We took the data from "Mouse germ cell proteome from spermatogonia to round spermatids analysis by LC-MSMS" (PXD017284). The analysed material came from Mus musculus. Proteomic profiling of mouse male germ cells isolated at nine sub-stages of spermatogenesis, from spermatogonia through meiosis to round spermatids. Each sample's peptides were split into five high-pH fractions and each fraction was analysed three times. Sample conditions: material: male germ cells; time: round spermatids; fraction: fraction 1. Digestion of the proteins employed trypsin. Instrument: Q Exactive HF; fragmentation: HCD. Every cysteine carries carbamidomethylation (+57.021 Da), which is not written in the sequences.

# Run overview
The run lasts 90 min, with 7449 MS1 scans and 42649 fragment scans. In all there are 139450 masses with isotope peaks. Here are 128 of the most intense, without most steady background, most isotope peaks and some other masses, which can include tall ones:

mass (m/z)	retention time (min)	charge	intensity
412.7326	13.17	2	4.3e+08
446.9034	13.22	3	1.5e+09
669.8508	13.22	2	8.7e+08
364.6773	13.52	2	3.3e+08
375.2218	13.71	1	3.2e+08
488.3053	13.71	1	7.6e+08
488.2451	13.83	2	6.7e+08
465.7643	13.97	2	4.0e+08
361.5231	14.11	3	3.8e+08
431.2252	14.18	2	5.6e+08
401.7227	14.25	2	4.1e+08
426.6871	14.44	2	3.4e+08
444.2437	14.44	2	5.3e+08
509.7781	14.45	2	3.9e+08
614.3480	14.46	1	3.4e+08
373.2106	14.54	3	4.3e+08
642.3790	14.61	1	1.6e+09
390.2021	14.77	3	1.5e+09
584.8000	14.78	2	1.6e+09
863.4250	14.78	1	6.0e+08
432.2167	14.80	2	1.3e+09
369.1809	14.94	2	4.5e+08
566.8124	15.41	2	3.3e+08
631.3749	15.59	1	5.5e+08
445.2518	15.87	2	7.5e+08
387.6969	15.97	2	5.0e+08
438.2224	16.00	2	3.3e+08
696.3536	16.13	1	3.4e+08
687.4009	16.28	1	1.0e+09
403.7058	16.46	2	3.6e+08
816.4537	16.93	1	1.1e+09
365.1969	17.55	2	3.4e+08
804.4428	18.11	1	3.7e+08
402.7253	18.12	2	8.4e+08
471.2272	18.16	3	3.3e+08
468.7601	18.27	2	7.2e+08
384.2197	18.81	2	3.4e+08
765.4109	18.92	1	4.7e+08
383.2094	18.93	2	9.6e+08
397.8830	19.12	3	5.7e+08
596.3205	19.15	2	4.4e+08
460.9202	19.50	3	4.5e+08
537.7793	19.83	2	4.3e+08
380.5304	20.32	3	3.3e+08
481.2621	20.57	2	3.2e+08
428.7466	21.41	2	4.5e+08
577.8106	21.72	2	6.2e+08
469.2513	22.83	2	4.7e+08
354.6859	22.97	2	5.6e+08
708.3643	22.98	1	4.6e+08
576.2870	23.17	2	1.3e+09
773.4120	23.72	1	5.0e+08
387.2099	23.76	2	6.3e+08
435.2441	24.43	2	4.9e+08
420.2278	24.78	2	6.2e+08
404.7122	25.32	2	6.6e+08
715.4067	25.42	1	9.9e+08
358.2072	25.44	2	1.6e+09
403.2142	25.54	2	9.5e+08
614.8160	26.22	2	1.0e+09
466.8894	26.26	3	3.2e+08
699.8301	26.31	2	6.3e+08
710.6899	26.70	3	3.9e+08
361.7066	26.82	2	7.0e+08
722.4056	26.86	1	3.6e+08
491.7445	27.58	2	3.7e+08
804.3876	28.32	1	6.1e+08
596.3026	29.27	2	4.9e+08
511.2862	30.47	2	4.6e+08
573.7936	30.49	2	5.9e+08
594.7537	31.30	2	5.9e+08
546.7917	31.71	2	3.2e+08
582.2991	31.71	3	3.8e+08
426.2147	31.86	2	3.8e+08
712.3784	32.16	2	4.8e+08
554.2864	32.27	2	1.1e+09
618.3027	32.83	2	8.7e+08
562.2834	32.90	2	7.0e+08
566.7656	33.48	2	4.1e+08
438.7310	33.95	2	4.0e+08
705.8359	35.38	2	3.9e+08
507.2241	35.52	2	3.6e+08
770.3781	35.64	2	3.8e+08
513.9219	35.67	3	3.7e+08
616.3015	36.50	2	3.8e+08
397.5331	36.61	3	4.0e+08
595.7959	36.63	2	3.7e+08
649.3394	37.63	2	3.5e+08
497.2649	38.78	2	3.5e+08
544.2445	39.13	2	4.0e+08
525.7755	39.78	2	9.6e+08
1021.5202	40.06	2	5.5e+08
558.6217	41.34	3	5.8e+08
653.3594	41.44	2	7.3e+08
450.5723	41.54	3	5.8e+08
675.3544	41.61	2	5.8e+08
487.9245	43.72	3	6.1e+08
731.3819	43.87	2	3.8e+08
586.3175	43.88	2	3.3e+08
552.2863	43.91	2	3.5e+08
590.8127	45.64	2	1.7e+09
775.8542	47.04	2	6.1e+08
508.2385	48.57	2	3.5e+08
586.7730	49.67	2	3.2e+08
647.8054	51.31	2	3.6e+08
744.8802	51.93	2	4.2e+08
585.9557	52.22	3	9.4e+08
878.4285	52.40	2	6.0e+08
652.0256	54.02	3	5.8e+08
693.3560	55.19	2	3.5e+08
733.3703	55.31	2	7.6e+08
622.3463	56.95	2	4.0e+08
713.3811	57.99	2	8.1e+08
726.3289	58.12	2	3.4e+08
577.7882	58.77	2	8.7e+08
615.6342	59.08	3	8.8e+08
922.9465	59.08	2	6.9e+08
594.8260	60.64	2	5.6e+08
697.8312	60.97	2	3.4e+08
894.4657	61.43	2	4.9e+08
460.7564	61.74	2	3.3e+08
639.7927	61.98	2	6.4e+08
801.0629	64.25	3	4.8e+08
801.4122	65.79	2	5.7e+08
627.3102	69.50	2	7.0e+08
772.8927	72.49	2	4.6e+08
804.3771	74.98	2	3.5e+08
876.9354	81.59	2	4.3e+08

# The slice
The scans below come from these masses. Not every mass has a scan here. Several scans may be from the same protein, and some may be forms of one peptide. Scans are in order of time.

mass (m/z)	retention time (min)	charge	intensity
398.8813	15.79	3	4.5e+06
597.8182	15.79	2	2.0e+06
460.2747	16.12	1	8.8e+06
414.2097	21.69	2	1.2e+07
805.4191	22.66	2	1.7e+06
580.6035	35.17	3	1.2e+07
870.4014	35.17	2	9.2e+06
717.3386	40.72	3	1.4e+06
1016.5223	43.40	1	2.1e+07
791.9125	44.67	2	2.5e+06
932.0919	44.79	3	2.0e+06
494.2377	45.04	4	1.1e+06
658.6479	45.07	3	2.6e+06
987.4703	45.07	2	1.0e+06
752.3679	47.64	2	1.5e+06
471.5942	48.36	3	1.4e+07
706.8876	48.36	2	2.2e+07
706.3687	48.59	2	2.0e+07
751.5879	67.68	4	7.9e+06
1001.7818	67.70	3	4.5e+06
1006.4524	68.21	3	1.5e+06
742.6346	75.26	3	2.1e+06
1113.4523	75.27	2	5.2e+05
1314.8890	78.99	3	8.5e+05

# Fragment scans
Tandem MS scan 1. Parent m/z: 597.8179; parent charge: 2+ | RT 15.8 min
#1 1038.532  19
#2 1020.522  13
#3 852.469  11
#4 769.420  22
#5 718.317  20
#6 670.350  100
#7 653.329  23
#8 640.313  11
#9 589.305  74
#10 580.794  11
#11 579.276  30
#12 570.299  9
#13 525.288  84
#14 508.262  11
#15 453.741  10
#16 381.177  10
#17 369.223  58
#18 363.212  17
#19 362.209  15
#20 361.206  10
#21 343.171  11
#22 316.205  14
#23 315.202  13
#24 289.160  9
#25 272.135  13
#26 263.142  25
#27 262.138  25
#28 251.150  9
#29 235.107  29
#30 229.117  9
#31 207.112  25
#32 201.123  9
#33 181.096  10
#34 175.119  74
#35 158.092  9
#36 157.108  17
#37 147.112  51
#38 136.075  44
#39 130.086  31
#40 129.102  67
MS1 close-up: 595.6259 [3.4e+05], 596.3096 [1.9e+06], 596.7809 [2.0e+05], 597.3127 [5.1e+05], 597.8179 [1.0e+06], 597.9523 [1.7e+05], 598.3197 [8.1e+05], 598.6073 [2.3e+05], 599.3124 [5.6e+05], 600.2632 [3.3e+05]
Interpreted peaks: 670.350 b6, 525.288 y4, 589.305 precursor-NH3(2+), 175.119 y1, 653.329 b6-NH3, 769.420 b7, 1038.532 y9, 157.108 y1-H2O, 1020.522 b9, 272.135 y2-NH3, 343.171 b3, 640.313 y5, 852.469 y7, 508.262 y4-NH3, 453.741 b8(2+), 201.123 internal EV-CO, 229.117 internal EV, 158.092 y1-NH3, 289.160 y2
Candidate: RGEVIDVHNR
Confidence in the match: 0.99
Next best: none
From: Golgi-associated RAB2B interactor protein 3 (Garin3, Q5STT6)

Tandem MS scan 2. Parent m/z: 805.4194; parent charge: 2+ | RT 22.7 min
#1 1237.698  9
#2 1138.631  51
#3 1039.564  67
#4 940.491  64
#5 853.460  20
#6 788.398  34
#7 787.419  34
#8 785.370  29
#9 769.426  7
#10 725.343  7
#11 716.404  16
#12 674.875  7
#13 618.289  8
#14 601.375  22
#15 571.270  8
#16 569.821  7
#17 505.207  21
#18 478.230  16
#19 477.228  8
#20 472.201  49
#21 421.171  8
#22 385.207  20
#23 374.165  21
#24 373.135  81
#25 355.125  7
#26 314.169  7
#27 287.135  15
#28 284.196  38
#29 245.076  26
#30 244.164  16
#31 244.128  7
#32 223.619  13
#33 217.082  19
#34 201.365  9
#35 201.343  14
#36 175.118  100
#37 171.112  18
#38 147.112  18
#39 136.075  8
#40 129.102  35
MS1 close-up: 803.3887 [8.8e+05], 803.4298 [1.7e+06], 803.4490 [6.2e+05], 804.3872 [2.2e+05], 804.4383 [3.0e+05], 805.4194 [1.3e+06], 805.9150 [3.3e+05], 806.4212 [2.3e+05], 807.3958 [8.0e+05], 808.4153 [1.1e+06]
Interpreted peaks: 175.118 y1, 373.135 b3, 1039.564 y9, 940.491 y8, 1138.631 y10, 472.201 b4, 245.076 b2, 601.375 y5, 853.460 y7, 217.082 a2, 716.404 y6, 1237.698 y11, 571.270 b5, 355.125 b3-H2O, 674.875 y12-NH3(2+), 569.821 y10(2+)
Candidate: DEQVVVSHDANLKR
Confidence in the match: 0.90
Next best: none
From: Lysophospholipase D GDPD1 (Gdpd1, Q9CRY7)

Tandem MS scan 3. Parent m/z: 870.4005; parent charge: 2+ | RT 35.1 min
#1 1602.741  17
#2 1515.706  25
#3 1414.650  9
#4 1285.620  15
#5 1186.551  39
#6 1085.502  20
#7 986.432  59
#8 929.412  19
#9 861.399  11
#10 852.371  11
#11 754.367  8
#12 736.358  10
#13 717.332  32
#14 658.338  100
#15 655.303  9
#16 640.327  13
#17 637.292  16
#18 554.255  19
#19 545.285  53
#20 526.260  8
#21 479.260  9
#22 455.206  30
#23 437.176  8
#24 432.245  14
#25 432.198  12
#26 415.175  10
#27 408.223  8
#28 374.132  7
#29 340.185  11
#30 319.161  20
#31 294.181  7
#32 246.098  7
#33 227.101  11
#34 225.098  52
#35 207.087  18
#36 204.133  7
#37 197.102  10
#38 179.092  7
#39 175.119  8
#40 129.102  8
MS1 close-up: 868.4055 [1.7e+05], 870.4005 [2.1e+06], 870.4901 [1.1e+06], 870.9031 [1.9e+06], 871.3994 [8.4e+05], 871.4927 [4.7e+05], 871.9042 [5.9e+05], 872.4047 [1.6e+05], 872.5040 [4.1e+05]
Interpreted peaks: 986.432 y9, 545.285 y4, 225.098 b2, 1186.551 y11, 717.332 y6, 1515.706 y14, 1085.502 y10, 554.255 b5, 929.412 y8, 207.087 b2-H2O, 1602.741 y15, 637.292 b6-H2O, 1285.620 y12, 432.198 y3, 861.399 precursor-H2O(2+), 736.358 b7-H2O, 415.175 y3-NH3, 197.102 a2, 1414.650 y13, 655.303 b6, 526.260 a5, 754.367 b7, 175.119 y1, 437.176 b4-H2O
Candidate: HSTEVTVGPDGDLPCR
Confidence in the match: 0.99
Next best: none
From: Protein arginine N-methyltransferase 7 (Prmt7, Q922X9)

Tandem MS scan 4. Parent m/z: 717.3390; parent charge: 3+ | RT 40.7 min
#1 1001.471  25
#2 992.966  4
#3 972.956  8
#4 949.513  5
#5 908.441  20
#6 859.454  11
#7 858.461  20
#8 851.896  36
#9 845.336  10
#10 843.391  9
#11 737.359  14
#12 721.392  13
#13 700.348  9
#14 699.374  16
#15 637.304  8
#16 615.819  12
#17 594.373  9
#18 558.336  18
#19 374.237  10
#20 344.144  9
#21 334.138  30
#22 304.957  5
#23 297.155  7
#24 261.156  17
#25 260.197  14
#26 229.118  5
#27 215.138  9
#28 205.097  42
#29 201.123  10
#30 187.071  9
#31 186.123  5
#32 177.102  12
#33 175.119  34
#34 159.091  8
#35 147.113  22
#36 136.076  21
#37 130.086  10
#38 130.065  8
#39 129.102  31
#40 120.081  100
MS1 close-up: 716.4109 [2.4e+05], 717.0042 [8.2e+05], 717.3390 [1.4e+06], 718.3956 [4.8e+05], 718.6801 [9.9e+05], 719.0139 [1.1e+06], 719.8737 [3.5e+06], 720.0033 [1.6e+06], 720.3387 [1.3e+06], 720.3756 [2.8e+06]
Interpreted peaks: 120.081 F immonium, 205.097 b2, 851.896 y14(2+), 175.119 y1, 334.138 b3, 1001.471 y17(2+), 136.076 Y immonium, 908.441 y15(2+), 858.461 y7, 558.336 y5, 737.359 y12(2+), 721.392 y6, 615.819 y10(2+), 177.102 a2, 843.391 y14-NH3(2+), 187.071 internal GE, 972.956 y16(2+), 992.966 y17-NH3(2+)
Candidate: FGEINDQDRTDHYAQALR via the M+1 peak
Confidence in the match: 0.99
Next best: none
From: Protein arginine N-methyltransferase 7 (Prmt7, Q922X9)

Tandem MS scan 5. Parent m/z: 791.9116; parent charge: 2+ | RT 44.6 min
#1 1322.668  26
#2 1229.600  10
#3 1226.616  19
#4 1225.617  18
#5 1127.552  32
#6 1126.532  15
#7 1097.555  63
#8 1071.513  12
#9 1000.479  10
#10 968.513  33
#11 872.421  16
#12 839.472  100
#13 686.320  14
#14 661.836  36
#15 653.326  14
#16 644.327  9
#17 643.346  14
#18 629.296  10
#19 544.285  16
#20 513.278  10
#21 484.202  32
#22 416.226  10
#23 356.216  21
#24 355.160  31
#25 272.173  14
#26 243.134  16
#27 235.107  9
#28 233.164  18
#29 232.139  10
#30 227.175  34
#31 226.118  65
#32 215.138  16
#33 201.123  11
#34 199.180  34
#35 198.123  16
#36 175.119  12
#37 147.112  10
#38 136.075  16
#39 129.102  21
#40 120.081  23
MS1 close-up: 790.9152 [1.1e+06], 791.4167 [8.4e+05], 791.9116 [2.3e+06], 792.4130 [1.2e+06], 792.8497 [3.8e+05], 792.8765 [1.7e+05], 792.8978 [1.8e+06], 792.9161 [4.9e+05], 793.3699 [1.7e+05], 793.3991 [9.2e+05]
Interpreted peaks: 839.472 y8, 226.118 internal PQ, 1097.555 y10, 661.836 y12(2+), 968.513 y9, 484.202 internal PQEE, 355.160 internal PQE, 1322.668 y12, 120.081 F immonium, 1226.616 y11 13C, 1225.617 y11, 233.164 a2, 198.123 internal PQ-CO, 544.285 y5, 643.346 y6, 653.326 y12-NH3(2+), 272.173 y2, 175.119 y1, 416.226 y4
Candidate: FLPQEEPVVQGSPR
Confidence in the match: 0.99
Next best: none
From: Protein arginine N-methyltransferase 7 (Prmt7, Q922X9)

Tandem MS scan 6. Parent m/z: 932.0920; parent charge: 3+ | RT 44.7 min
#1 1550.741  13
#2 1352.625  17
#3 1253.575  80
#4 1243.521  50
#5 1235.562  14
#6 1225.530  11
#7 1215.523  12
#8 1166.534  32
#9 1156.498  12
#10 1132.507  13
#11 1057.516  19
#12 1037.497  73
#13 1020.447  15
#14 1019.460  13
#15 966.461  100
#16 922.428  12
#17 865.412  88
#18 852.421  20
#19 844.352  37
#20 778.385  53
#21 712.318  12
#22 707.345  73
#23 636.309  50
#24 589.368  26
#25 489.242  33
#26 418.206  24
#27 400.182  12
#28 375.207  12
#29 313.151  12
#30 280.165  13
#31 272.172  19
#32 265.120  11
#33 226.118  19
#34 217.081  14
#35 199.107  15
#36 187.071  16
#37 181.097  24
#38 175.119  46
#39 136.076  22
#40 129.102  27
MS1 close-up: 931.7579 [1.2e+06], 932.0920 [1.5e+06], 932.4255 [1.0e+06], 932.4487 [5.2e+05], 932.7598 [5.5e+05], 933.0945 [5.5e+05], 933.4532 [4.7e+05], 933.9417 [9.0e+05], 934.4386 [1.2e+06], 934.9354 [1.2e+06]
Interpreted peaks: 966.461 y10, 865.412 y9, 1253.575 y13, 1037.497 y11, 707.345 y7, 778.385 y8, 636.309 y6, 1243.521 b12, 175.119 y1, 844.352 b8, 489.242 y5, 1166.534 y12, 181.097 y3(2+), 418.206 y4, 226.118 internal PQ, 1352.625 y14, 187.071 b2, 199.107 internal PT, 1235.562 y13-H2O, 217.081 internal SE, 1550.741 y16, 712.318 b14-H2O(2+), 313.151 internal PQS, 400.182 internal PQSS, 1156.498 b11, 1225.530 b12-H2O
Candidate: GEGDQNSRPQSSPTVSEATSAAFAGGER via the M+1 peak
Confidence in the match: 0.99
Next best: none
From: Golgi-associated RAB2B interactor protein 3 (Garin3, Q5STT6)

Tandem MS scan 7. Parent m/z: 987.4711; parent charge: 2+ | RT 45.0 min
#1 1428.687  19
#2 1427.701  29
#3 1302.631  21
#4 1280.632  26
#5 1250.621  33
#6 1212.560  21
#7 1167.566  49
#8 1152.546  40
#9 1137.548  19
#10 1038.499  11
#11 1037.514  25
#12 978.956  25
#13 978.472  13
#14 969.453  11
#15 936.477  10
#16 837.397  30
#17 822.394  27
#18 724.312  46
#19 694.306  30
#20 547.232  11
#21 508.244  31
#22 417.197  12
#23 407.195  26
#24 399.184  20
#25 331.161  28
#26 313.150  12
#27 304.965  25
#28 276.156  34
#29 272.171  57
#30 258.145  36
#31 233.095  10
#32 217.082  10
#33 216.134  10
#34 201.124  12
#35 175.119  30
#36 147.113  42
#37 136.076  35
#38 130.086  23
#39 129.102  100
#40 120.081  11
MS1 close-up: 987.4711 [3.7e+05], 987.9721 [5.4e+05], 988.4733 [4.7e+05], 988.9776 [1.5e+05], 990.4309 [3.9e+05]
Interpreted peaks: 129.102 y1-H2O, 724.312 y6, 147.113 y1, 1152.546 y10, 258.145 y2-H2O, 276.156 y2, 1250.621 b11, 508.244 y4, 837.397 y7, 694.306 b6, 1427.701 y12, 331.161 b3, 822.394 b7, 407.195 y3, 1280.632 y11, 1037.514 y9, 978.956 precursor-NH3(2+), 130.086 y1-NH3, 1137.548 b10, 978.472 precursor-H2O(2+), 313.150 b3-H2O, 201.124 internal TV, 547.232 b5, 120.081 F immonium, 233.095 internal TM, 216.134 b2, 217.082 internal SE, 936.477 y8
Candidate: SKDSEFKDTVISETMEK
Confidence in the match: 0.99
Next best: none
From: Golgi-associated RAB2B interactor protein 3 (Garin3, Q5STT6)

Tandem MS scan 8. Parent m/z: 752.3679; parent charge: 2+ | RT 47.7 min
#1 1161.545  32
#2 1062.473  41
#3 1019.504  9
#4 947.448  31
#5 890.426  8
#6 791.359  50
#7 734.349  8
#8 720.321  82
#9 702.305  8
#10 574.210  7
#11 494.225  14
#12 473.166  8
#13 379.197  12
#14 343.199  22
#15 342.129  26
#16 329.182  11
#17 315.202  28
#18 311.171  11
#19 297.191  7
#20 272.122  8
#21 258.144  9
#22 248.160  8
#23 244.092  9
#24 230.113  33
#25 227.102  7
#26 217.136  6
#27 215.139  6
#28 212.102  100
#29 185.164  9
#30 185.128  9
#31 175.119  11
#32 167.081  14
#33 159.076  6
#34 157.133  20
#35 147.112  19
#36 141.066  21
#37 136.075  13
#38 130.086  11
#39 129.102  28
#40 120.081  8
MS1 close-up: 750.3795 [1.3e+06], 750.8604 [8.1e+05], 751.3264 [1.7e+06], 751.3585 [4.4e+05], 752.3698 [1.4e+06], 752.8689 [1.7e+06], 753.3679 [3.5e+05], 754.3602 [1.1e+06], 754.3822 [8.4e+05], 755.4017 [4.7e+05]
Interpreted peaks: 212.102 b3-H2O, 720.321 y6, 791.359 y7, 1062.473 y10, 230.113 b3, 1161.545 y11, 947.448 y9, 315.202 a4, 129.102 y1-H2O, 342.129 internal PED, 343.199 b4, 141.066 b2-H2O, 157.133 internal AI-CO, 147.112 y1, 494.225 y4, 379.197 y3, 130.086 y1-NH3, 185.128 internal AI, 890.426 y8, 272.122 internal VDG, 248.160 y2, 473.166 internal PEDM, 702.305 y6-H2O, 227.102 internal PE, 159.076 b2
Candidate: GTAIVDGVAPEDMTK
Confidence in the match: 0.99
Next best: none
From: Dynein regulatory complex subunit 4 (Gas8, Q60779)

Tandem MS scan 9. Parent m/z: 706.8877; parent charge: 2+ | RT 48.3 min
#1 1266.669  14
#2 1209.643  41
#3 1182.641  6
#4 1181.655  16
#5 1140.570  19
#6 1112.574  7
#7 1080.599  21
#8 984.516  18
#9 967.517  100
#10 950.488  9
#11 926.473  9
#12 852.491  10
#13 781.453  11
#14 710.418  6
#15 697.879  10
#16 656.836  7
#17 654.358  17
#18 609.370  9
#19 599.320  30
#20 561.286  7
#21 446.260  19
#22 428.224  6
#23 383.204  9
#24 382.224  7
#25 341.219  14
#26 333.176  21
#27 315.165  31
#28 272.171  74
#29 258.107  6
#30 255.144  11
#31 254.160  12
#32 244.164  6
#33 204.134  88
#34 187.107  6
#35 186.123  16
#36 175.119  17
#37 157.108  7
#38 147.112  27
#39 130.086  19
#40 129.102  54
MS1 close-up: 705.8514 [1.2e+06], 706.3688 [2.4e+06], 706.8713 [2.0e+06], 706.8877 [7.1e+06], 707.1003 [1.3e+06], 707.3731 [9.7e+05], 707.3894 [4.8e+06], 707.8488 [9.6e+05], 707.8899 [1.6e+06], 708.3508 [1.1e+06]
Interpreted peaks: 967.517 b9, 204.134 y2, 129.102 y1-H2O, 1209.643 b11, 315.165 y3-H2O, 147.112 y1, 1080.599 b10, 333.176 y3, 446.260 y4, 130.086 y1-NH3, 186.123 y2-H2O, 1181.655 a11, 1266.669 b12, 254.160 b2, 781.453 b7, 697.879 precursor-H2O(2+), 852.491 b8, 383.204 b3, 950.488 b9-NH3, 609.370 b5, 382.224 b7-H2O(2+), 561.286 y5, 187.107 y2-NH3, 258.107 internal AAD, 710.418 b6
Candidate: RPELLTAADLEGK
Confidence in the match: 0.99
Next best: none
From: Protein arginine N-methyltransferase 7 (Prmt7, Q922X9)

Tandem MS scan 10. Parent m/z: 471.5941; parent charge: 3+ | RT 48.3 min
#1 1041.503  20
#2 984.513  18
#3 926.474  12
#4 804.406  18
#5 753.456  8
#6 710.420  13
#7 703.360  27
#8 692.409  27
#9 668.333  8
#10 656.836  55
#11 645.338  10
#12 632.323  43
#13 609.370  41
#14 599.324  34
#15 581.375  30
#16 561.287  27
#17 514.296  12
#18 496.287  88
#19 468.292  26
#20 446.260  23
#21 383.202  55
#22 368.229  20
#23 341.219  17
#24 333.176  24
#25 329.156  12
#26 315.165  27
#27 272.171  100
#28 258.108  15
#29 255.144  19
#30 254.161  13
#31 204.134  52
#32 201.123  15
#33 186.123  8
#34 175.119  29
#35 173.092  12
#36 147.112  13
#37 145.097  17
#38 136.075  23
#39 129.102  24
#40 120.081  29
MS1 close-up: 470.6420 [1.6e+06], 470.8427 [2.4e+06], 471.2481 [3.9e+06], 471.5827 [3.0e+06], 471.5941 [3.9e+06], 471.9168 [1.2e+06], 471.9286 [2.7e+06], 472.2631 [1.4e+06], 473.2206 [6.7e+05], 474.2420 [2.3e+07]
The same neutral mass as scan 9, in a different charge state and at about the same time. The peaks in common include that scan's b3, b5, b6, y1, y2, y3, y4 and y5.
Interpreted peaks: 496.287 b4, 383.202 b3, 204.134 y2, 632.323 y6, 609.370 b5, 581.375 a5, 703.360 y7, 315.165 y3-H2O, 692.409 b6-H2O, 561.287 y5, 468.292 a4, 129.102 y1-H2O, 333.176 y3, 446.260 y4, 804.406 y8, 145.097 internal TA-CO, 258.108 internal AAD, 254.161 b2, 710.420 b6, 147.112 y1, 173.092 internal TA, 186.123 y2-H2O
Candidate: RPELLTAADLEGK
Confidence in the match: 0.99
Next best: none
From: Protein arginine N-methyltransferase 7 (Prmt7, Q922X9)

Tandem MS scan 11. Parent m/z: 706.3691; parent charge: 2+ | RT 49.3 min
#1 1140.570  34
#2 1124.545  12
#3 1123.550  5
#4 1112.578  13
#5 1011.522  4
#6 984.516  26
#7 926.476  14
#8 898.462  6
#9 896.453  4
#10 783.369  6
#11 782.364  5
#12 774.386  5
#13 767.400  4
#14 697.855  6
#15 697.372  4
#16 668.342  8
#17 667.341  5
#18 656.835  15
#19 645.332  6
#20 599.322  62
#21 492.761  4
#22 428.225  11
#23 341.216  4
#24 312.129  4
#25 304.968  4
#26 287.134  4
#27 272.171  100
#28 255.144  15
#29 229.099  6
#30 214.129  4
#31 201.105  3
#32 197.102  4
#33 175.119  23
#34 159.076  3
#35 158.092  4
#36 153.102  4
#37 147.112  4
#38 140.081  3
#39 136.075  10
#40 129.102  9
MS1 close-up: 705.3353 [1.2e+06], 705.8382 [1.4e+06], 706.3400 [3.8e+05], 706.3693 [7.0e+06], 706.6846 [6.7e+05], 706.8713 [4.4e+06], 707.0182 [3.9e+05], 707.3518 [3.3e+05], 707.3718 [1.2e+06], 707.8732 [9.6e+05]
Interpreted peaks: -
Candidate: unidentified

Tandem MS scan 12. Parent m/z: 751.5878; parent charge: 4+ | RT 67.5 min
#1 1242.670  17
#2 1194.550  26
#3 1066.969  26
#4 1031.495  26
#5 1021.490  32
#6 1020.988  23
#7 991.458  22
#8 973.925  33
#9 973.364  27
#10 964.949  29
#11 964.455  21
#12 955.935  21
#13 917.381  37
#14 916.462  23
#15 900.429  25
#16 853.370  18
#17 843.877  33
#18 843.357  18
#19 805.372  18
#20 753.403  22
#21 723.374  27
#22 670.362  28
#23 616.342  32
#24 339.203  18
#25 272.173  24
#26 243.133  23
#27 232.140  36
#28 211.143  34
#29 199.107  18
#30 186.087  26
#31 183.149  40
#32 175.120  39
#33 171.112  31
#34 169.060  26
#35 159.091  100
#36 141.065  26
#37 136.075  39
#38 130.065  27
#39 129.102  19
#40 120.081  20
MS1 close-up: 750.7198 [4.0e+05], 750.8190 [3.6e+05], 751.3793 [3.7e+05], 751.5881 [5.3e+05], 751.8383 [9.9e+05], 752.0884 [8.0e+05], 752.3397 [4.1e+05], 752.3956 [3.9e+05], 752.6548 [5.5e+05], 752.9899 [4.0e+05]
Interpreted peaks: 159.091 W immonium, 136.075 Y immonium, 175.120 y1, 917.381 y14(2+), 973.925 y15(2+), 616.342 y5, 171.112 internal PT-CO, 1066.969 y16(2+), 169.060 b2-NH3, 1194.550 y9, 186.087 b2, 1031.495 y8, 916.462 y7, 243.133 internal LE, 753.403 y6, 199.107 internal PT
Candidate: ANPTTGSLEWLEEDEHYDYHQEIAR
Confidence in the match: 0.90
Next best: none
From: Protein arginine N-methyltransferase 7 (Prmt7, Q922X9)

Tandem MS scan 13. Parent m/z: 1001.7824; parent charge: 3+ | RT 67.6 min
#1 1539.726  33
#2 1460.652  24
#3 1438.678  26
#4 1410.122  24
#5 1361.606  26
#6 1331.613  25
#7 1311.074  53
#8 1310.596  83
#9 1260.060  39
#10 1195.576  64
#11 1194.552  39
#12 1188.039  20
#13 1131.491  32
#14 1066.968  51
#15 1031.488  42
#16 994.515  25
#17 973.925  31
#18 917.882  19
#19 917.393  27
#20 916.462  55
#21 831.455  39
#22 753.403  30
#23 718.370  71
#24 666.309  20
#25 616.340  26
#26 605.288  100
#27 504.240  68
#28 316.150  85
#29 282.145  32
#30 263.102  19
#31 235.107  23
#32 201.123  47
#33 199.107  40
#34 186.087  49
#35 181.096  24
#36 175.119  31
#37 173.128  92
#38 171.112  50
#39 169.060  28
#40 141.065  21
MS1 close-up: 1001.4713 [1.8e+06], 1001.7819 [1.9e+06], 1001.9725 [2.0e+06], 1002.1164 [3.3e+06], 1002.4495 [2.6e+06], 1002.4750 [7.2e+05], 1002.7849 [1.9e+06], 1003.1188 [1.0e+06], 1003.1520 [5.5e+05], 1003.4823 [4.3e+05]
Same neutral mass as scan 12, in a different charge state and at about the same time. Recurring here: scan 12's y5, y6, y7, y8, y9, y14(2+), y15(2+) and y16(2+).
Interpreted peaks: 1310.596 y21(2+), 916.462 y7, 1066.968 y16(2+), 186.087 b2, 1031.488 y8, 1194.552 y9, 1260.060 y20(2+), 1131.491 y17(2+), 175.119 y1, 973.925 y15(2+), 753.403 y6, 169.060 b2-NH3, 917.393 y14(2+), 616.340 y5, 1331.613 y10, 1460.652 y11, 666.309 y10(2+), 1188.039 y18(2+)
Candidate: ANPTTGSLEWLEEDEHYDYHQEIAR
Confidence in the match: 0.99
Next best: none
From: Protein arginine N-methyltransferase 7 (Prmt7, Q922X9)
Probably mixed in: TVDFTQDSNYLLTGGQDK, charge 2, m/z 1001.47; its peaks: 201.123 b2, 316.150 b3, 504.240 y5, 605.288 y6, 718.370 y7, 831.455 y8, 994.515 y9, 1438.678 y13, 1539.726 y14

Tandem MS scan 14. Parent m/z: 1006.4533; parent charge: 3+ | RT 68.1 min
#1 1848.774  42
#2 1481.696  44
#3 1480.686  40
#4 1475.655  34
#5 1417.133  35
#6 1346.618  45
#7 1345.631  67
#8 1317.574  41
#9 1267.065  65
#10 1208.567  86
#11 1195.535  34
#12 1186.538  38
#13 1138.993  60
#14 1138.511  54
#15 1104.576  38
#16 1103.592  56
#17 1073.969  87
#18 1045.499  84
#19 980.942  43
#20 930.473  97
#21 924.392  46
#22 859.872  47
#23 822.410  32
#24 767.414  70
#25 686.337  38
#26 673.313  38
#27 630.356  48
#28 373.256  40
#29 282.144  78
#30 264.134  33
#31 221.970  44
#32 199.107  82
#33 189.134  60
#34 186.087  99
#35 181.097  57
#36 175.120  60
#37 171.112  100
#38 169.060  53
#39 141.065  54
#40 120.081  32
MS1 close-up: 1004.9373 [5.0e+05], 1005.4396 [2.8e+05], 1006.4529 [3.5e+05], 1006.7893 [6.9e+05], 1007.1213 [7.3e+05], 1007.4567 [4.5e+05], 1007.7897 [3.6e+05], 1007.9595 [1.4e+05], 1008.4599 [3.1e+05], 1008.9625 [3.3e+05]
Compared with scan 13, this peptide measures about 14.01 Da heavier. Shared peaks include that scan's b2. Moved by the same mass: that scan's y1 to 189.134, y5 to 630.356, y6 to 767.414, y7 to 930.473, y8 to 1045.499.
Interpreted peaks: 171.112 internal PT-CO, 186.087 b2, 930.473 y7, 1073.969 y16(2+), 1208.567 y9, 1045.499 y8, 199.107 internal PT, 767.414 y6, 1345.631 y10, 1267.065 y20(2+), 189.134 y1, 181.097 internal PT-H2O, 1138.511 y17(2+), 169.060 b2-NH3, 630.356 y5, 859.872 y13(2+), 924.392 y14(2+), 980.942 y15(2+), 1317.574 y21(2+), 373.256 y3, 673.313 y10(2+), 1186.538 y18-NH3(2+)
Candidate: ANPTTGSLEWLEEDEHYDYHQEIAR[+14.0157]
Confidence in the match: 0.85
Next best: none of these 0.15
From: Protein arginine N-methyltransferase 7 (Prmt7, Q922X9)

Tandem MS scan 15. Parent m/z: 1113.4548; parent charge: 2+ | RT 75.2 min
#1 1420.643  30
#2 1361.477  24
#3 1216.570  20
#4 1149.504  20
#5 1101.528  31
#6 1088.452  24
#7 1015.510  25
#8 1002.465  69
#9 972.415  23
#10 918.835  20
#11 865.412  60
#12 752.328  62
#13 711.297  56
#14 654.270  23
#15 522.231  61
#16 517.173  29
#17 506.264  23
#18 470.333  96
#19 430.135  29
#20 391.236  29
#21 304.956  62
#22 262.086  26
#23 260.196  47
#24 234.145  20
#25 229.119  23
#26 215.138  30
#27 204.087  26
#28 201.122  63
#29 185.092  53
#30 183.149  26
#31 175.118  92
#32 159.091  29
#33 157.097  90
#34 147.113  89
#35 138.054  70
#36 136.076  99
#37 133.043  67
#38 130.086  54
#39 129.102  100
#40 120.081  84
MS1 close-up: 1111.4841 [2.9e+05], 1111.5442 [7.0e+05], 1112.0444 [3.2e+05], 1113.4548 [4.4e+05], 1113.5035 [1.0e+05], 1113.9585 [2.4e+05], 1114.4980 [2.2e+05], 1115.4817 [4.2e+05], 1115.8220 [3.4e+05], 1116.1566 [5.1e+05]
Interpreted peaks: 129.102 y1-H2O, 157.097 a2, 147.113 y1, 120.081 F immonium, 1002.465 y8, 133.043 C(cam) immonium, 752.328 y6, 865.412 y7, 130.086 y1-NH3, 185.092 b2, 260.196 y2, 1101.528 y9, 1420.643 y12, 391.236 y3, 517.173 b5, 430.135 internal PCGD, 1361.477 b12, 506.264 y4, 1216.570 y10
Candidate: SPCGDCEGFDVHIMDDMIK
Confidence in the match: 0.90
Next best: none
From: Protein arginine N-methyltransferase 7 (Prmt7, Q922X9)

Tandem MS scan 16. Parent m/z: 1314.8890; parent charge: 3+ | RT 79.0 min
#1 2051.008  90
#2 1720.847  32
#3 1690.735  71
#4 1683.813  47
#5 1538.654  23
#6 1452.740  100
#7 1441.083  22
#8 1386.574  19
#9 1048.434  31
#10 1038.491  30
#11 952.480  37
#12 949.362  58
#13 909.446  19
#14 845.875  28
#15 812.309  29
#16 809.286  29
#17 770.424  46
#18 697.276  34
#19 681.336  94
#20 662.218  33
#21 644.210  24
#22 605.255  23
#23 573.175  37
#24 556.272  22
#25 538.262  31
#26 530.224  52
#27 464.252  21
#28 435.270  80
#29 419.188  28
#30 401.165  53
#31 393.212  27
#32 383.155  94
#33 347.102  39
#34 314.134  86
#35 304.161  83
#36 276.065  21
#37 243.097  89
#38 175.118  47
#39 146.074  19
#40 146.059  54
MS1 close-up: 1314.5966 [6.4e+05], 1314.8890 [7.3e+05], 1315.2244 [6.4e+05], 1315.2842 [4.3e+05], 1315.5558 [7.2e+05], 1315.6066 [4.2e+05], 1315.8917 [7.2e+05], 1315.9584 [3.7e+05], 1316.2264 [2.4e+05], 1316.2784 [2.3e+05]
Interpreted peaks: -
Candidate: no peptide assigned

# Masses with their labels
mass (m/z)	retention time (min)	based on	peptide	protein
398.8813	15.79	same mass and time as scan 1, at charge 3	RGEVIDVHNR	Garin3
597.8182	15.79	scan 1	RGEVIDVHNR	Garin3
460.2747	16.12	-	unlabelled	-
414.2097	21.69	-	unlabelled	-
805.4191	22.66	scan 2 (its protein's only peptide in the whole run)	DEQVVVSHDANLKR	Gdpd1 (rests on one peptide)
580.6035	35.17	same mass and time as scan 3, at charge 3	HSTEVTVGPDGDLPCR	Prmt7
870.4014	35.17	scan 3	HSTEVTVGPDGDLPCR	Prmt7
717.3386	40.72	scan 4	FGEINDQDRTDHYAQALR via the M+1 peak	Prmt7
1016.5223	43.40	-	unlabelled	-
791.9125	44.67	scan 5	FLPQEEPVVQGSPR	Prmt7
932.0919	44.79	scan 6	GEGDQNSRPQSSPTVSEATSAAFAGGER via the M+1 peak	Garin3
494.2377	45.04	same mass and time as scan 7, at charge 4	SKDSEFKDTVISETMEK	Garin3
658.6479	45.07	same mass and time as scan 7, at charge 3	SKDSEFKDTVISETMEK	Garin3
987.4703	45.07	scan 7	SKDSEFKDTVISETMEK	Garin3
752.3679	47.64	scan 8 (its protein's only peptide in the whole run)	GTAIVDGVAPEDMTK	Gas8 (rests on one peptide)
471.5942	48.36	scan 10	RPELLTAADLEGK	Prmt7
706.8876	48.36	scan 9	RPELLTAADLEGK	Prmt7
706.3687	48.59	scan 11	unlabelled	-
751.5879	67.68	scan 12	ANPTTGSLEWLEEDEHYDYHQEIAR	Prmt7
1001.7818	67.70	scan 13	ANPTTGSLEWLEEDEHYDYHQEIAR	Prmt7
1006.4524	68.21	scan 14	ANPTTGSLEWLEEDEHYDYHQEIAR[+14.0157]	Prmt7
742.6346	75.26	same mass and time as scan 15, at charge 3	SPCGDCEGFDVHIMDDMIK	Prmt7
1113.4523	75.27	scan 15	SPCGDCEGFDVHIMDDMIK	Prmt7
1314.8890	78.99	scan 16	unlabelled	-

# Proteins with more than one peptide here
- Scans 1, 6 and 7: 3 peptides of Golgi-associated RAB2B interactor protein 3 (Garin3, Q5STT6). These scans cover residues 64-73, 214-241 and 641-657 of its 665 residues.
- Scans 3, 4, 5, 9, 10, 12, 13, 14 and 15: 6 peptides of Protein arginine N-methyltransferase 7 (Prmt7, Q922X9). These scans cover residues 8-32, 122-137, 320-333, 379-396, 458-470 and 532-550 of its 692 residues.